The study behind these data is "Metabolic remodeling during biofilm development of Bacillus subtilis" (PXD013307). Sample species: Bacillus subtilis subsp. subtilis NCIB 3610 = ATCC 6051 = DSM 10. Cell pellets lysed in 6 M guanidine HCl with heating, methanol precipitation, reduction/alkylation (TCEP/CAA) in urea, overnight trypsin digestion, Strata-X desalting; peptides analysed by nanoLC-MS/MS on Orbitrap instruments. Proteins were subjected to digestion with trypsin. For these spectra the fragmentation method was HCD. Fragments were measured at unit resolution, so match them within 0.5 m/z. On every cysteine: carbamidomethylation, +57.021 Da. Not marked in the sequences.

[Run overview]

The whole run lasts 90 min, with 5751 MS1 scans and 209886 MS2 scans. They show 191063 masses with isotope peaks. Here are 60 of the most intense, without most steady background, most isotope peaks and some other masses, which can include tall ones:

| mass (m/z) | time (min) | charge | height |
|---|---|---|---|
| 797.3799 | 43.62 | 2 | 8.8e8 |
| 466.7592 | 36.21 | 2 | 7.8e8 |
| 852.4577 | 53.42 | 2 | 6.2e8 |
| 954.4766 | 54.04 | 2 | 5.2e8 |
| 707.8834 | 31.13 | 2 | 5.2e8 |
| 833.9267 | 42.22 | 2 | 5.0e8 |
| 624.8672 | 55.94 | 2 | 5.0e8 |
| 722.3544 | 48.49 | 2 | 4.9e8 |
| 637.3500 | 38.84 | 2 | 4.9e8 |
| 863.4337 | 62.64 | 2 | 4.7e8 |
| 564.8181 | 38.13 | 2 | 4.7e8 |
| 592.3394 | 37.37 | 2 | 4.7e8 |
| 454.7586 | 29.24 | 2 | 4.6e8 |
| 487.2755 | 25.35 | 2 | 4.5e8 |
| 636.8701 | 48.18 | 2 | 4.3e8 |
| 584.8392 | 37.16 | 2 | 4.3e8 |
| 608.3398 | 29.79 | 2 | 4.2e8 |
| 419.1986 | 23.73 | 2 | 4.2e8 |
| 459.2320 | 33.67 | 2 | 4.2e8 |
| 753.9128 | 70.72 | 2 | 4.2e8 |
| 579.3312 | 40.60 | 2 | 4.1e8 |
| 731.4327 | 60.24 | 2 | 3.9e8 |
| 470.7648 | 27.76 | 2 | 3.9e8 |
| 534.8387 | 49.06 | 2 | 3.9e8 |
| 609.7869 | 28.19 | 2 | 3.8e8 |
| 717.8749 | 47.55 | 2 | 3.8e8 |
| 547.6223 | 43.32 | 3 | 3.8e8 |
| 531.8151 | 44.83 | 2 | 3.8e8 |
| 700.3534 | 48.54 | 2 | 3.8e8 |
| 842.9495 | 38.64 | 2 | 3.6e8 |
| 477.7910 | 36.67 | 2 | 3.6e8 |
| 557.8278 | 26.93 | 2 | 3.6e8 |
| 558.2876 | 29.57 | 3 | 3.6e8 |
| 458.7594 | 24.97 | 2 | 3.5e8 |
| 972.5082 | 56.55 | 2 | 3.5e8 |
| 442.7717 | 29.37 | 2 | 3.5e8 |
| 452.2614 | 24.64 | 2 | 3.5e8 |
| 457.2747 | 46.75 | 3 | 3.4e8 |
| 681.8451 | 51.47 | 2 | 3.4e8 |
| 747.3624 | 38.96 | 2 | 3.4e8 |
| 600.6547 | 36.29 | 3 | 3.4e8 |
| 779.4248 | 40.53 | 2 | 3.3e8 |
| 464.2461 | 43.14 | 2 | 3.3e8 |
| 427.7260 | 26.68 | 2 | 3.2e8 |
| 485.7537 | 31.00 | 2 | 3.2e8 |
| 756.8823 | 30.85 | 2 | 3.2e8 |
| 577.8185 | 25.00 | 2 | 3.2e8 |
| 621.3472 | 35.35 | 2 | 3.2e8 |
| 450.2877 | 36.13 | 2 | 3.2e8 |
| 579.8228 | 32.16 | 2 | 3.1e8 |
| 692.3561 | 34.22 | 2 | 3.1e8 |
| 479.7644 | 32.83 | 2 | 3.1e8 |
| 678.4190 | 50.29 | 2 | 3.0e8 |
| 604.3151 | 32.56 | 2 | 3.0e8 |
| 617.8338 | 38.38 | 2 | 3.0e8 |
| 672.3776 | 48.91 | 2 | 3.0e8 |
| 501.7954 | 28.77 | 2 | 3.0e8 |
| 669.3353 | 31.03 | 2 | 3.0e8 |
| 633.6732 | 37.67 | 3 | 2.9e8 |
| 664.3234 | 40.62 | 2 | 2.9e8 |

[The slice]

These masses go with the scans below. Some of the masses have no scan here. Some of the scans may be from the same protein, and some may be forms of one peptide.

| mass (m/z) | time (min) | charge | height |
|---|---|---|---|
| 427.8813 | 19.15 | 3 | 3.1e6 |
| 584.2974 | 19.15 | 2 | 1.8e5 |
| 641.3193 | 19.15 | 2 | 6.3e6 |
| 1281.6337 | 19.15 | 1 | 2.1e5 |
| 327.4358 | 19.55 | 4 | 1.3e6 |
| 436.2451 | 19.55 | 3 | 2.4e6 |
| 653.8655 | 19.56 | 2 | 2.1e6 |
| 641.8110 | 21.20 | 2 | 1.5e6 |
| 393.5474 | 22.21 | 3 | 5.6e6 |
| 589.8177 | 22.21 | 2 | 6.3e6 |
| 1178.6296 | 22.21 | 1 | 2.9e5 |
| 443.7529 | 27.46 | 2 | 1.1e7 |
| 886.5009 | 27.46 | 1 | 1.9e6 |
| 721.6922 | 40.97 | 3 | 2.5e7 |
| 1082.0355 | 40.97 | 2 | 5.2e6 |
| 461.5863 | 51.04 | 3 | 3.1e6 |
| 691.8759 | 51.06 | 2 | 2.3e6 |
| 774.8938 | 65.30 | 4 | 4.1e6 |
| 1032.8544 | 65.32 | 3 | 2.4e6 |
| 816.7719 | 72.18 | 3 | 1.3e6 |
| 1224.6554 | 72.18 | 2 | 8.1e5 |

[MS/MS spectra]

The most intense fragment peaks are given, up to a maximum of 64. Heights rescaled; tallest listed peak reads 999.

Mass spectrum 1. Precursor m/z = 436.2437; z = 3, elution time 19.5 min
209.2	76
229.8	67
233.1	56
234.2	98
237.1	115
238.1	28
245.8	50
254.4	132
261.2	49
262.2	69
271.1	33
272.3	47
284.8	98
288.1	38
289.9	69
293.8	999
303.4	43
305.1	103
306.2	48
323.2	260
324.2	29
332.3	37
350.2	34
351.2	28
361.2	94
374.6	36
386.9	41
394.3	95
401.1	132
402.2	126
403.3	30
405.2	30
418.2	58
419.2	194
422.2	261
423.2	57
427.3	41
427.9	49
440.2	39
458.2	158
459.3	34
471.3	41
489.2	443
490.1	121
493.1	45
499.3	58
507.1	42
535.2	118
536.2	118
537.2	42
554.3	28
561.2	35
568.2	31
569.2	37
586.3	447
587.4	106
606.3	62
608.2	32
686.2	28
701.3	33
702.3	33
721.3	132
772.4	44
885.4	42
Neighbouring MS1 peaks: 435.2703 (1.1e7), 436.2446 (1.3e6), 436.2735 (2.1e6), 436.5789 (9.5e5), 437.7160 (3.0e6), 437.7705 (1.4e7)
Suggested sequence: GQHVIADPSVRK
ID confidence: highly likely, 90%
Source protein: Glycine--tRNA ligase beta subunit (glyS, P54381)
Peak labels: 402.2 is y3 | 489.2 is y4 | 586.3 is y5 | 293.8 is y5(2+) | 701.3 is y6 | 772.4 is y7 | 885.4 is y8 | 323.2 is b3 | 422.2 is b4 | 535.2 is b5 | 606.3 is b6 | 721.3 is b7 | 361.2 is b7(2+) | 471.3 is y4-H2O | 305.1 is b3-H2O | 401.1 is b8-NH3(2+) or b8-H2O(2+) | 403.3 is y3 13C | 423.2 is b4 13C | 490.1 is y4 13C | 587.4 is y5 13C

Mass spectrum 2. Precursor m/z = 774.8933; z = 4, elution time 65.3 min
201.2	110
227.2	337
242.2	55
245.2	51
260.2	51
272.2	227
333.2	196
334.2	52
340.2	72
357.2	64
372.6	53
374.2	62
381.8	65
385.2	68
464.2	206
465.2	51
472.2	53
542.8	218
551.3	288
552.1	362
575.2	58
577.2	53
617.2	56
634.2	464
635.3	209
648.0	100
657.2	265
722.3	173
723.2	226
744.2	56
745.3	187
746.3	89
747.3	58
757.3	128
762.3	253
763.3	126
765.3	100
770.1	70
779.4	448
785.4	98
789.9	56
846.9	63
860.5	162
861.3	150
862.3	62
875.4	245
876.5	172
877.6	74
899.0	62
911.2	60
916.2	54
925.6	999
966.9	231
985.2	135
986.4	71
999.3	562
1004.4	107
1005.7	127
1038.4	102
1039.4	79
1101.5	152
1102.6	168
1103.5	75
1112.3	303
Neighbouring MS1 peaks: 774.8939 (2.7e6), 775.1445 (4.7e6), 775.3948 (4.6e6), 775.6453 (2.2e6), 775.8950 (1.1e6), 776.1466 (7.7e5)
Suggested sequence: AAEISKFDLVTHMIYEFPELQGIMGEK
ID confidence: almost certain, 99%
Source protein: Glycine--tRNA ligase beta subunit (glyS, P54381)
Peak labels: 333.2 is y3 | 464.2 is y4 | 577.2 is y5 | 634.2 is y6 | 762.3 is y7 | 381.8 is y7(2+) | 875.4 is y8 | 1004.4 is y9 | 1101.5 is y10 | 551.3 is y10(2+) | 272.2 is b3 | 385.2 is b4 | 472.2 is b5 | 374.2 is b7(2+) | 722.3 is b13(2+) | 860.5 is b15(2+) | 745.3 is y7-NH3 | 1102.6 is b19-H2O(2+) | 357.2 is a4 | 779.4 is b14(2+) or b20(3+) | 465.2 is y4 13C | 635.3 is y6 13C | 746.3 is y7-NH3 13C | 763.3 is y7 13C | 876.5 is y8 13C

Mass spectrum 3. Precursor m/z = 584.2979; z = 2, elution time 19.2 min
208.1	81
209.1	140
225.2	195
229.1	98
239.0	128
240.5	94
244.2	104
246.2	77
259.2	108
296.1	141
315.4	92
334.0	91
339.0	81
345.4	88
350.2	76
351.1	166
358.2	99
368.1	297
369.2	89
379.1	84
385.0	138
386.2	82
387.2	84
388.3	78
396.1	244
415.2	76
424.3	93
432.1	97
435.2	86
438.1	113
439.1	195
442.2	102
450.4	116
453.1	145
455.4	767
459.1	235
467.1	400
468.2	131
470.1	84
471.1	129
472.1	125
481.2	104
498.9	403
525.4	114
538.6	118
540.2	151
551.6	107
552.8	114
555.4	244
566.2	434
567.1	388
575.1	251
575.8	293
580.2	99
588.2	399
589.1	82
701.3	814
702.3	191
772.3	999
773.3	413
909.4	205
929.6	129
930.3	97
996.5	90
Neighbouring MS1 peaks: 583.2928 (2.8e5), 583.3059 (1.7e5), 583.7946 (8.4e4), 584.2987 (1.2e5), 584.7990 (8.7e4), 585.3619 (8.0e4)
Suggested sequence: GNSHAIENVAR
ID confidence: almost certain, 99%
Source protein: Glycine--tRNA ligase beta subunit (glyS, P54381)
Peak labels: 246.2 is y2 | 459.1 is y4 | 588.2 is y5 | 701.3 is y6 | 351.1 is y6(2+) | 772.3 is y7 | 909.4 is y8 | 455.4 is y8(2+) | 996.5 is y9 | 498.9 is y9(2+) | 396.1 is b4 | 467.1 is b5 | 580.2 is b6 | 229.1 is y2-NH3 | 442.2 is y4-NH3 | 379.1 is b4-NH3 | 368.1 is a4 | 439.1 is a5 | 575.1 is parent-H2O(2+) | 468.2 is b5 13C | 589.1 is y5 13C | 702.3 is y6 13C | 773.3 is y7 13C

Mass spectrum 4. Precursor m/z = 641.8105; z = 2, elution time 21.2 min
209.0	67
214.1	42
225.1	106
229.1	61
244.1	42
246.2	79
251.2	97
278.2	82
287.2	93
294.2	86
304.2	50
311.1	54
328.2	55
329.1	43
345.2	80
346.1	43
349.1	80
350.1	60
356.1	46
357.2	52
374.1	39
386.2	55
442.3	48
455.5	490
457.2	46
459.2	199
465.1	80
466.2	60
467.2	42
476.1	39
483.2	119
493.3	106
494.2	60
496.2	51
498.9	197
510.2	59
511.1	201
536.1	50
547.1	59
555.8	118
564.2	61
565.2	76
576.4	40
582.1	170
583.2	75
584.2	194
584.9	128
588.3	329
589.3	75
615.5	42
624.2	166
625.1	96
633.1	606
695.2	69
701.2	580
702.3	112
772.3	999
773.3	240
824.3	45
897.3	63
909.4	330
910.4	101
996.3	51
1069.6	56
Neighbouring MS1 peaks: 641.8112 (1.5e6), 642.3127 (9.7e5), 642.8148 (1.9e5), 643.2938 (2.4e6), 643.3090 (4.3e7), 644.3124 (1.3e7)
Against scan 3, this peptide measures about 115.03 Da heavier. The peaks in common include that scan's y2, y4, y5, y6, y7, y8, y8(2+) and y9(2+). Shifted by that mass: scan 3's b4 to 511.1 (b5 here), b5 to 582.1 (b6 here), b6 to 695.2 (b7 here).
Suggested sequence: N[Deamidated]GNSHAIENVAR
ID confidence: highly likely, 90%
Lower-ranked matches: NGN[Deamidated]SHAIENVAR [less likely, 5%]
Source protein: Glycine--tRNA ligase beta subunit (glyS, P54381)
Peak labels (first sequence): 246.2 is y2 | 345.2 is y3 | 459.2 is y4 | 588.3 is y5 | 701.2 is y6 | 772.3 is y7 | 909.4 is y8 | 455.5 is y8(2+) | 498.9 is y9(2+) | 555.8 is y10(2+) | 584.2 is y11(2+) | 287.2 is b3 | 374.1 is b4 | 511.1 is b5 | 582.1 is b6 | 695.2 is b7 | 824.3 is b8 | 229.1 is y2-NH3 | 442.3 is y4-NH3 | 356.1 is b4-H2O | 357.2 is b4-NH3 | 564.2 is b6-H2O | 565.2 is b6-NH3 | 483.2 is a5 | 633.1 is parent-H2O(2+) | 583.2 is b6 13C | 589.3 is y5 13C | 702.3 is y6 13C | 773.3 is y7 13C | 910.4 is y8 13C

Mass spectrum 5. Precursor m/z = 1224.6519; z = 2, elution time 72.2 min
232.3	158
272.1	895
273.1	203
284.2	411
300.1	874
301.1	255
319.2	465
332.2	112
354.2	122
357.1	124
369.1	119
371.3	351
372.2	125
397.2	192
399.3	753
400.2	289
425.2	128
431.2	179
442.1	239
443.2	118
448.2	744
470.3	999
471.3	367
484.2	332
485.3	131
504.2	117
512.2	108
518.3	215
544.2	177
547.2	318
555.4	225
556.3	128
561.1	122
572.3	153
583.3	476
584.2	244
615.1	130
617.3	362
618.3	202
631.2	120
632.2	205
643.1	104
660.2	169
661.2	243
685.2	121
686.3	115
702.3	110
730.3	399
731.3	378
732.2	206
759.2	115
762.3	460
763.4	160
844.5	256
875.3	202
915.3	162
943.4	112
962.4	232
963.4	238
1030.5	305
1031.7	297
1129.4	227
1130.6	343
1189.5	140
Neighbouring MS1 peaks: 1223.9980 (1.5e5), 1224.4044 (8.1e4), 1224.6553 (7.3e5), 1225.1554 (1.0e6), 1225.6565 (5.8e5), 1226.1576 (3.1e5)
Suggested sequence: WIVALFGQDVIPFSITNVESGR
ID confidence: almost certain, 99%
Source protein: Glycine--tRNA ligase beta subunit (glyS, P54381)
Peak labels: 232.3 is y2 | 319.2 is y3 | 448.2 is y4 | 547.2 is y5 | 661.2 is y6 | 762.3 is y7 | 875.3 is y8 | 962.4 is y9 | 300.1 is b2 | 399.3 is b3 | 470.3 is b4 | 583.3 is b5 | 730.3 is b6 | 915.3 is b8 | 1030.5 is b9 | 1129.4 is b10 | 431.2 is y4-NH3 | 1189.5 is y11-NH3 | 272.1 is a2 | 371.3 is a3 | 442.1 is a4 | 555.4 is a5 | 702.3 is a6 | 400.2 is b3 13C | 471.3 is b4 13C | 584.2 is b5 13C | 763.4 is y7 13C

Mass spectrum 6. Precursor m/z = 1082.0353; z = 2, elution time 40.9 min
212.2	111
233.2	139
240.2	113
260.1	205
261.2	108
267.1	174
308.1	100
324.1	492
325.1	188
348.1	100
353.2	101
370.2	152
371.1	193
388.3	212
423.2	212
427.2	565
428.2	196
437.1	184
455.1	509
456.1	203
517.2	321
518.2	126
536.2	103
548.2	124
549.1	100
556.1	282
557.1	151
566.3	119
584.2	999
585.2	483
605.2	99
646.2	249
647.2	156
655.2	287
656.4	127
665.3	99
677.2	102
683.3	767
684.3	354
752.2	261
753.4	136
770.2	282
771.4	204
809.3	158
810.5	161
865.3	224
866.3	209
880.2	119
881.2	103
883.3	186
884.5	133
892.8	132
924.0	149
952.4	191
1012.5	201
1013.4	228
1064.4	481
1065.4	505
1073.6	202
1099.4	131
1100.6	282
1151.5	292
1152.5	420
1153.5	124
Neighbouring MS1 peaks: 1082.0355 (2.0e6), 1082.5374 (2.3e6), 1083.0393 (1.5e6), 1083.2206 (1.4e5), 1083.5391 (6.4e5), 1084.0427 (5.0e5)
Suggested sequence: FLGHEVSIESPSAYEEQLK
ID confidence: almost certain, 99%
Source protein: Glycine--tRNA ligase beta subunit (glyS, P54381)
Peak labels: 260.1 is y2 | 388.3 is y3 | 517.2 is y4 | 646.2 is y5 | 809.3 is y6 | 880.2 is y7 | 1064.4 is y9 | 1151.5 is y10 | 455.1 is b4 | 584.2 is b5 | 683.3 is b6 | 770.2 is b7 | 883.3 is b8 | 1012.5 is b9 | 1099.4 is b10 | 370.2 is y3-H2O | 371.1 is y3-NH3 | 437.1 is b4-H2O | 566.3 is b5-H2O | 665.3 is b6-H2O | 752.2 is b7-H2O | 233.2 is a2 | 427.2 is a4 | 556.1 is a5 | 655.2 is a6 | 952.4 is b17(2+) or y17(2+) | 456.1 is b4 13C | 518.2 is y4 13C | 585.2 is b5 13C | 684.3 is b6 13C | 753.4 is b7-H2O 13C | 884.5 is b8 13C

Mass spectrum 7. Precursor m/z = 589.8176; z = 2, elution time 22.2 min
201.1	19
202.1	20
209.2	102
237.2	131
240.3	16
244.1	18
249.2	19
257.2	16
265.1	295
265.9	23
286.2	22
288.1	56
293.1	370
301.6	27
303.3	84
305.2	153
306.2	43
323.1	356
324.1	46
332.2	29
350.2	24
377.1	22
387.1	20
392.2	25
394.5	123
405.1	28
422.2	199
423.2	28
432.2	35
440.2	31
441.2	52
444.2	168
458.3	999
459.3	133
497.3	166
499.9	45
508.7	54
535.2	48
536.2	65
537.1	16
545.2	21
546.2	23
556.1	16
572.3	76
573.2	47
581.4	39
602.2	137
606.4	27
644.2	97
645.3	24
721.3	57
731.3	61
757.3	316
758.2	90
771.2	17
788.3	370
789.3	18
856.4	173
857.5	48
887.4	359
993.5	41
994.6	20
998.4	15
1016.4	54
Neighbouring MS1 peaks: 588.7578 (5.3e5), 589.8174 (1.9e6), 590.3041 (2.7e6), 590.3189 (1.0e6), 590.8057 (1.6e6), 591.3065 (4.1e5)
Against scan 1, the neutral mass is about 128.09 Da lighter. The peaks in common include scan 1's b3, b4, b5, b6 and b7. Shifted by that mass: that scan's y5 to 458.3 (y4 here), y7 to 644.2 (y6 here), y8 to 757.3 (y7 here).
Suggested sequence: GQHVIADPSVR
ID confidence: almost certain, 99%
Source protein: Glycine--tRNA ligase beta subunit (glyS, P54381)
Peak labels: 458.3 is y4 | 644.2 is y6 | 757.3 is y7 | 856.4 is y8 | 993.5 is y9 | 497.3 is y9(2+) | 323.1 is b3 | 422.2 is b4 | 535.2 is b5 | 606.4 is b6 | 721.3 is b7 | 440.2 is y4-H2O | 441.2 is y4-NH3 | 305.2 is b3-H2O | 405.1 is b4-NH3 | 887.4 is b9-H2O | 423.2 is b4 13C | 459.3 is y4 13C | 645.3 is y6 13C | 758.2 is y7 13C | 857.5 is y8 13C | 994.6 is y9 13C

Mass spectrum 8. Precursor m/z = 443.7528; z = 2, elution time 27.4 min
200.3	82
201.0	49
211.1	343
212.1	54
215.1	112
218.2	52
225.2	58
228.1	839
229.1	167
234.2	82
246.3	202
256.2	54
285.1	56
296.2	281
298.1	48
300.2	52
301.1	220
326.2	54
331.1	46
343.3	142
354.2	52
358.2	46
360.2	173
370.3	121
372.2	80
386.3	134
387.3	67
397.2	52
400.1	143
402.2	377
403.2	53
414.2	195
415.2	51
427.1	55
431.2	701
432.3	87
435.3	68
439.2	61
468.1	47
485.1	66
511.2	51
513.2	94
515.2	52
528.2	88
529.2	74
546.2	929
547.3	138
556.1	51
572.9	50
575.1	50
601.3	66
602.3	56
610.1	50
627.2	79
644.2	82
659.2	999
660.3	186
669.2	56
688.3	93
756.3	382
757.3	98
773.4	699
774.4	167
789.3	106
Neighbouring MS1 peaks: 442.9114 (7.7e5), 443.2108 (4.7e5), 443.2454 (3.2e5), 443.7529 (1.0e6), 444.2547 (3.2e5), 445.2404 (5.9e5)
Suggested sequence: LNIDANVK
ID confidence: almost certain, 99%
Source protein: Glycine--tRNA ligase beta subunit (glyS, P54381)
Peak labels: 246.3 is y2 | 360.2 is y3 | 431.2 is y4 | 546.2 is y5 | 659.2 is y6 | 773.4 is y7 | 228.1 is b2 | 756.3 is y7-NH3 | 211.1 is b2-NH3 | 439.2 is b4-NH3 | 432.3 is y4 13C | 547.3 is y5 13C | 660.3 is y6 13C | 757.3 is y7-NH3 13C | 774.4 is y7 13C

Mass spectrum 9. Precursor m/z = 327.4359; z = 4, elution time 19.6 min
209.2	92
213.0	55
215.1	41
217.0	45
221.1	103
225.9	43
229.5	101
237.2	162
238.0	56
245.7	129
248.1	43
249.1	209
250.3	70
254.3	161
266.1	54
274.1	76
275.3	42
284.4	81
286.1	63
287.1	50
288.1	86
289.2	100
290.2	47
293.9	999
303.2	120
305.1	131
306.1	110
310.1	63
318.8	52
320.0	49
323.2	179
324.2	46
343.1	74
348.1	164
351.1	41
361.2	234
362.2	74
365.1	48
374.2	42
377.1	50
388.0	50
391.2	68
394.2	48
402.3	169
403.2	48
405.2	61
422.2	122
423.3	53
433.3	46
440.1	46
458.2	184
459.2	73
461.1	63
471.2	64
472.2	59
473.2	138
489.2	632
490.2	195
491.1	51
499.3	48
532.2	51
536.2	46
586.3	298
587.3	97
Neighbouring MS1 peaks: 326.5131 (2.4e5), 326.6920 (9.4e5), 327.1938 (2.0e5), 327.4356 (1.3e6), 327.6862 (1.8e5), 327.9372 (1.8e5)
The same neutral mass as scan 1, at another charge and at about the same time. The peaks in common include that scan's b3, b4, b7(2+), y3, y4, y5 and y5(2+).
Suggested sequence: GQHVIADPSVRK
ID confidence: almost certain, 99%
Source protein: Glycine--tRNA ligase beta subunit (glyS, P54381)
Peak labels: 303.2 is y2 | 402.3 is y3 | 489.2 is y4 | 586.3 is y5 | 293.9 is y5(2+) | 323.2 is b3 | 422.2 is b4 | 361.2 is b7(2+) | 305.1 is b3-H2O | 403.2 is y3 13C | 490.2 is y4 13C | 587.3 is y5 13C

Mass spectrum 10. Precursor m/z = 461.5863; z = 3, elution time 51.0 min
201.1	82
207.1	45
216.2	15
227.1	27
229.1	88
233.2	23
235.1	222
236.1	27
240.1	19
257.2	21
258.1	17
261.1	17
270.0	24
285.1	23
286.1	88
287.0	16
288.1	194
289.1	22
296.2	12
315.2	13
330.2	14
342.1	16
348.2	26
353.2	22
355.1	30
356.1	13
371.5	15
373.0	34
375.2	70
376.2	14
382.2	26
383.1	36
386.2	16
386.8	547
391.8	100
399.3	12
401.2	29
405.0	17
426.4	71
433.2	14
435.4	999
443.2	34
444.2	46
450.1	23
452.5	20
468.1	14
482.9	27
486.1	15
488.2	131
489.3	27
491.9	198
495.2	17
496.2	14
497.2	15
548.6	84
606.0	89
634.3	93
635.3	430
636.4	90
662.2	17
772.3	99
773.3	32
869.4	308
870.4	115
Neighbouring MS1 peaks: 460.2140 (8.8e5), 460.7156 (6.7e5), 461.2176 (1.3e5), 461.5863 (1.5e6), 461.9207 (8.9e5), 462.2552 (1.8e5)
Suggested sequence: N[Deamidated]GDLLPHFITVR
ID confidence: almost certain, 99%
Source protein: Glycine--tRNA ligase beta subunit (glyS, P54381)
Peak labels: 375.2 is y3 | 488.2 is y4 | 635.3 is y5 | 772.3 is y6 | 386.8 is y6(2+) | 869.4 is y7 | 435.4 is y7(2+) | 491.9 is y8(2+) | 548.6 is y9(2+) | 606.0 is y10(2+) | 634.3 is y11(2+) | 288.1 is b3 | 401.2 is b4 | 201.1 is b4(2+) | 257.2 is y2-NH3 | 270.0 is b3-H2O | 383.1 is b4-H2O | 373.0 is a4 | 376.2 is y3 13C | 489.3 is y4 13C | 636.4 is y5 13C | 773.3 is y6 13C | 870.4 is y7 13C

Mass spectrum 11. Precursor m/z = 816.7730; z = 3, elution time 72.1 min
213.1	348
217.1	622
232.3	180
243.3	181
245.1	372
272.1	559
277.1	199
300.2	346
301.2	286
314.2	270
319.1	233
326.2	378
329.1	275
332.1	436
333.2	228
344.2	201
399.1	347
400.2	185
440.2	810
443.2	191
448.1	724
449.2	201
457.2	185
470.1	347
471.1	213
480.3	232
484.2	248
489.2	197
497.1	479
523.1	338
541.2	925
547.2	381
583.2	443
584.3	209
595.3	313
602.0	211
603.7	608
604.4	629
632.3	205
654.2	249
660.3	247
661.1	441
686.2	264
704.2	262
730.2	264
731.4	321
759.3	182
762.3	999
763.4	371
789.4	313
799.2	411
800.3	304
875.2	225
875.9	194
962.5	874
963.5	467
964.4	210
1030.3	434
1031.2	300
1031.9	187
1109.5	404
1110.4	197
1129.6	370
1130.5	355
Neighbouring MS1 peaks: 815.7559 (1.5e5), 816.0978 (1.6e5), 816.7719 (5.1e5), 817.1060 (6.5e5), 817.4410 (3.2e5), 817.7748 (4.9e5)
The same neutral mass as scan 5, at another charge and at about the same time. Shared peaks include scan 5's y2, y3, y4, y5, y6, y7, y8 and y9.
Suggested sequence: WIVALFGQDVIPFSITNVESGR
ID confidence: almost certain, 99%
Source protein: Glycine--tRNA ligase beta subunit (glyS, P54381)
Peak labels: 232.3 is y2 | 319.1 is y3 | 448.1 is y4 | 547.2 is y5 | 661.1 is y6 | 762.3 is y7 | 875.2 is y8 | 962.5 is y9 | 1109.5 is y10 | 603.7 is y11(2+) | 660.3 is y12(2+) | 300.2 is b2 | 399.1 is b3 | 470.1 is b4 | 583.2 is b5 | 730.2 is b6 | 1030.3 is b9 | 1129.6 is b10 | 272.1 is a2 | 449.2 is y4 13C | 584.3 is b5 13C | 763.4 is y7 13C | 963.5 is y9 13C | 1031.2 is b9 13C | 1110.4 is y10 13C

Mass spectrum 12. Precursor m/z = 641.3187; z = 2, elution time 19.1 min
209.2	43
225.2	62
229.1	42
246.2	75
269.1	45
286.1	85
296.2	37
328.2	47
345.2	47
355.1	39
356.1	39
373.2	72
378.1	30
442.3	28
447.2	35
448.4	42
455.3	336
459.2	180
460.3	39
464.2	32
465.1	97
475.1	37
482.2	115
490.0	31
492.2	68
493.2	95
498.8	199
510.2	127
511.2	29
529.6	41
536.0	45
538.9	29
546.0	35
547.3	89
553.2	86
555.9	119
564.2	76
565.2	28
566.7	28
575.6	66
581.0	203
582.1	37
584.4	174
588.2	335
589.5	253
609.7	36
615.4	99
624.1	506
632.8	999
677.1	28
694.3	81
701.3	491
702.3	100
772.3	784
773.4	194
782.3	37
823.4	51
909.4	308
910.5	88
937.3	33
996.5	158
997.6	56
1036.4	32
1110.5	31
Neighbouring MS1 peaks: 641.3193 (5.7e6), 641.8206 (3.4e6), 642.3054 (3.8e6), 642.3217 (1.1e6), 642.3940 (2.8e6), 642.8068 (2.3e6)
Against scan 4, the neutral mass is about 0.98 Da lighter. Recurring here: scan 4's y5, y6, y7, y8, y8(2+), y9(2+), y10(2+) and y11(2+).
Suggested sequence: NGNSHAIENVAR
ID confidence: almost certain, 99%
Source protein: Glycine--tRNA ligase beta subunit (glyS, P54381)
Peak labels: 246.2 is y2 | 345.2 is y3 | 459.2 is y4 | 588.2 is y5 | 701.3 is y6 | 772.3 is y7 | 909.4 is y8 | 455.3 is y8(2+) | 996.5 is y9 | 498.8 is y9(2+) | 1110.5 is y10 | 555.9 is y10(2+) | 584.4 is y11(2+) | 286.1 is b3 | 373.2 is b4 | 510.2 is b5 | 694.3 is b7 | 823.4 is b8 | 937.3 is b9 | 1036.4 is b10 | 229.1 is y2-NH3 | 328.2 is y3-NH3 | 442.3 is y4-NH3 | 269.1 is b3-NH3 | 355.1 is b4-H2O | 356.1 is b4-NH3 | 492.2 is b5-H2O | 493.2 is b5-NH3 | 564.2 is b6-NH3 | 482.2 is a5 | 553.2 is a6 | 460.3 is y4 13C | 511.2 is b5 13C | 565.2 is b6-NH3 13C | 702.3 is y6 13C | 773.4 is y7 13C | 910.5 is y8 13C | 997.6 is y9 13C

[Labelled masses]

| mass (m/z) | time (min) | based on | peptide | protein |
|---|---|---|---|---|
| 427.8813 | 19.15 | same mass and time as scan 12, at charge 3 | NGNSHAIENVAR | glyS |
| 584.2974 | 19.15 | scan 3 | GNSHAIENVAR | glyS |
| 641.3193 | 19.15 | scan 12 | NGNSHAIENVAR | glyS |
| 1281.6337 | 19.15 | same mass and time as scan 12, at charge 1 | NGNSHAIENVAR | glyS |
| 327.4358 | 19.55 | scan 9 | GQHVIADPSVRK | glyS |
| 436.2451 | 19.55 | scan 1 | GQHVIADPSVRK | glyS |
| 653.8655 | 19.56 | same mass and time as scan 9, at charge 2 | GQHVIADPSVRK | glyS |
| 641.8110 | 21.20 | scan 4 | N[Deamidated]GNSHAIENVAR (site uncertain) | glyS |
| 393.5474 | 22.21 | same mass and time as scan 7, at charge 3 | GQHVIADPSVR | glyS |
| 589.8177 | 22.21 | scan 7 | GQHVIADPSVR | glyS |
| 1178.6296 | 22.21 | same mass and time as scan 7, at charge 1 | GQHVIADPSVR | glyS |
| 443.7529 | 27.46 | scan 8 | LNIDANVK | glyS |
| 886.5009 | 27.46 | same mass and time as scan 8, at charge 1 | LNIDANVK | glyS |
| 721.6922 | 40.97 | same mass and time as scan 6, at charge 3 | FLGHEVSIESPSAYEEQLK | glyS |
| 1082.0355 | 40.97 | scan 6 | FLGHEVSIESPSAYEEQLK | glyS |
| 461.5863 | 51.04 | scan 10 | N[Deamidated]GDLLPHFITVR | glyS |
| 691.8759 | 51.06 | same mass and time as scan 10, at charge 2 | N[Deamidated]GDLLPHFITVR | glyS |
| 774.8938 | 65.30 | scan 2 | AAEISKFDLVTHMIYEFPELQGIMGEK | glyS |
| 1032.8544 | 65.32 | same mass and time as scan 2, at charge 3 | AAEISKFDLVTHMIYEFPELQGIMGEK | glyS |
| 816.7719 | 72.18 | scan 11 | WIVALFGQDVIPFSITNVESGR | glyS |
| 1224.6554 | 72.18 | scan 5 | WIVALFGQDVIPFSITNVESGR | glyS |

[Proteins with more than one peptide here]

- Scans 1, 2, 3, 4, 5, 6, 7, 8, 9, 10, 11 and 12: 9 peptides of Glycine--tRNA ligase beta subunit (glyS, P54381). These scans cover residues 162-183, 190-220, 291-314, 337-344 and 389-415 of its 679 residues.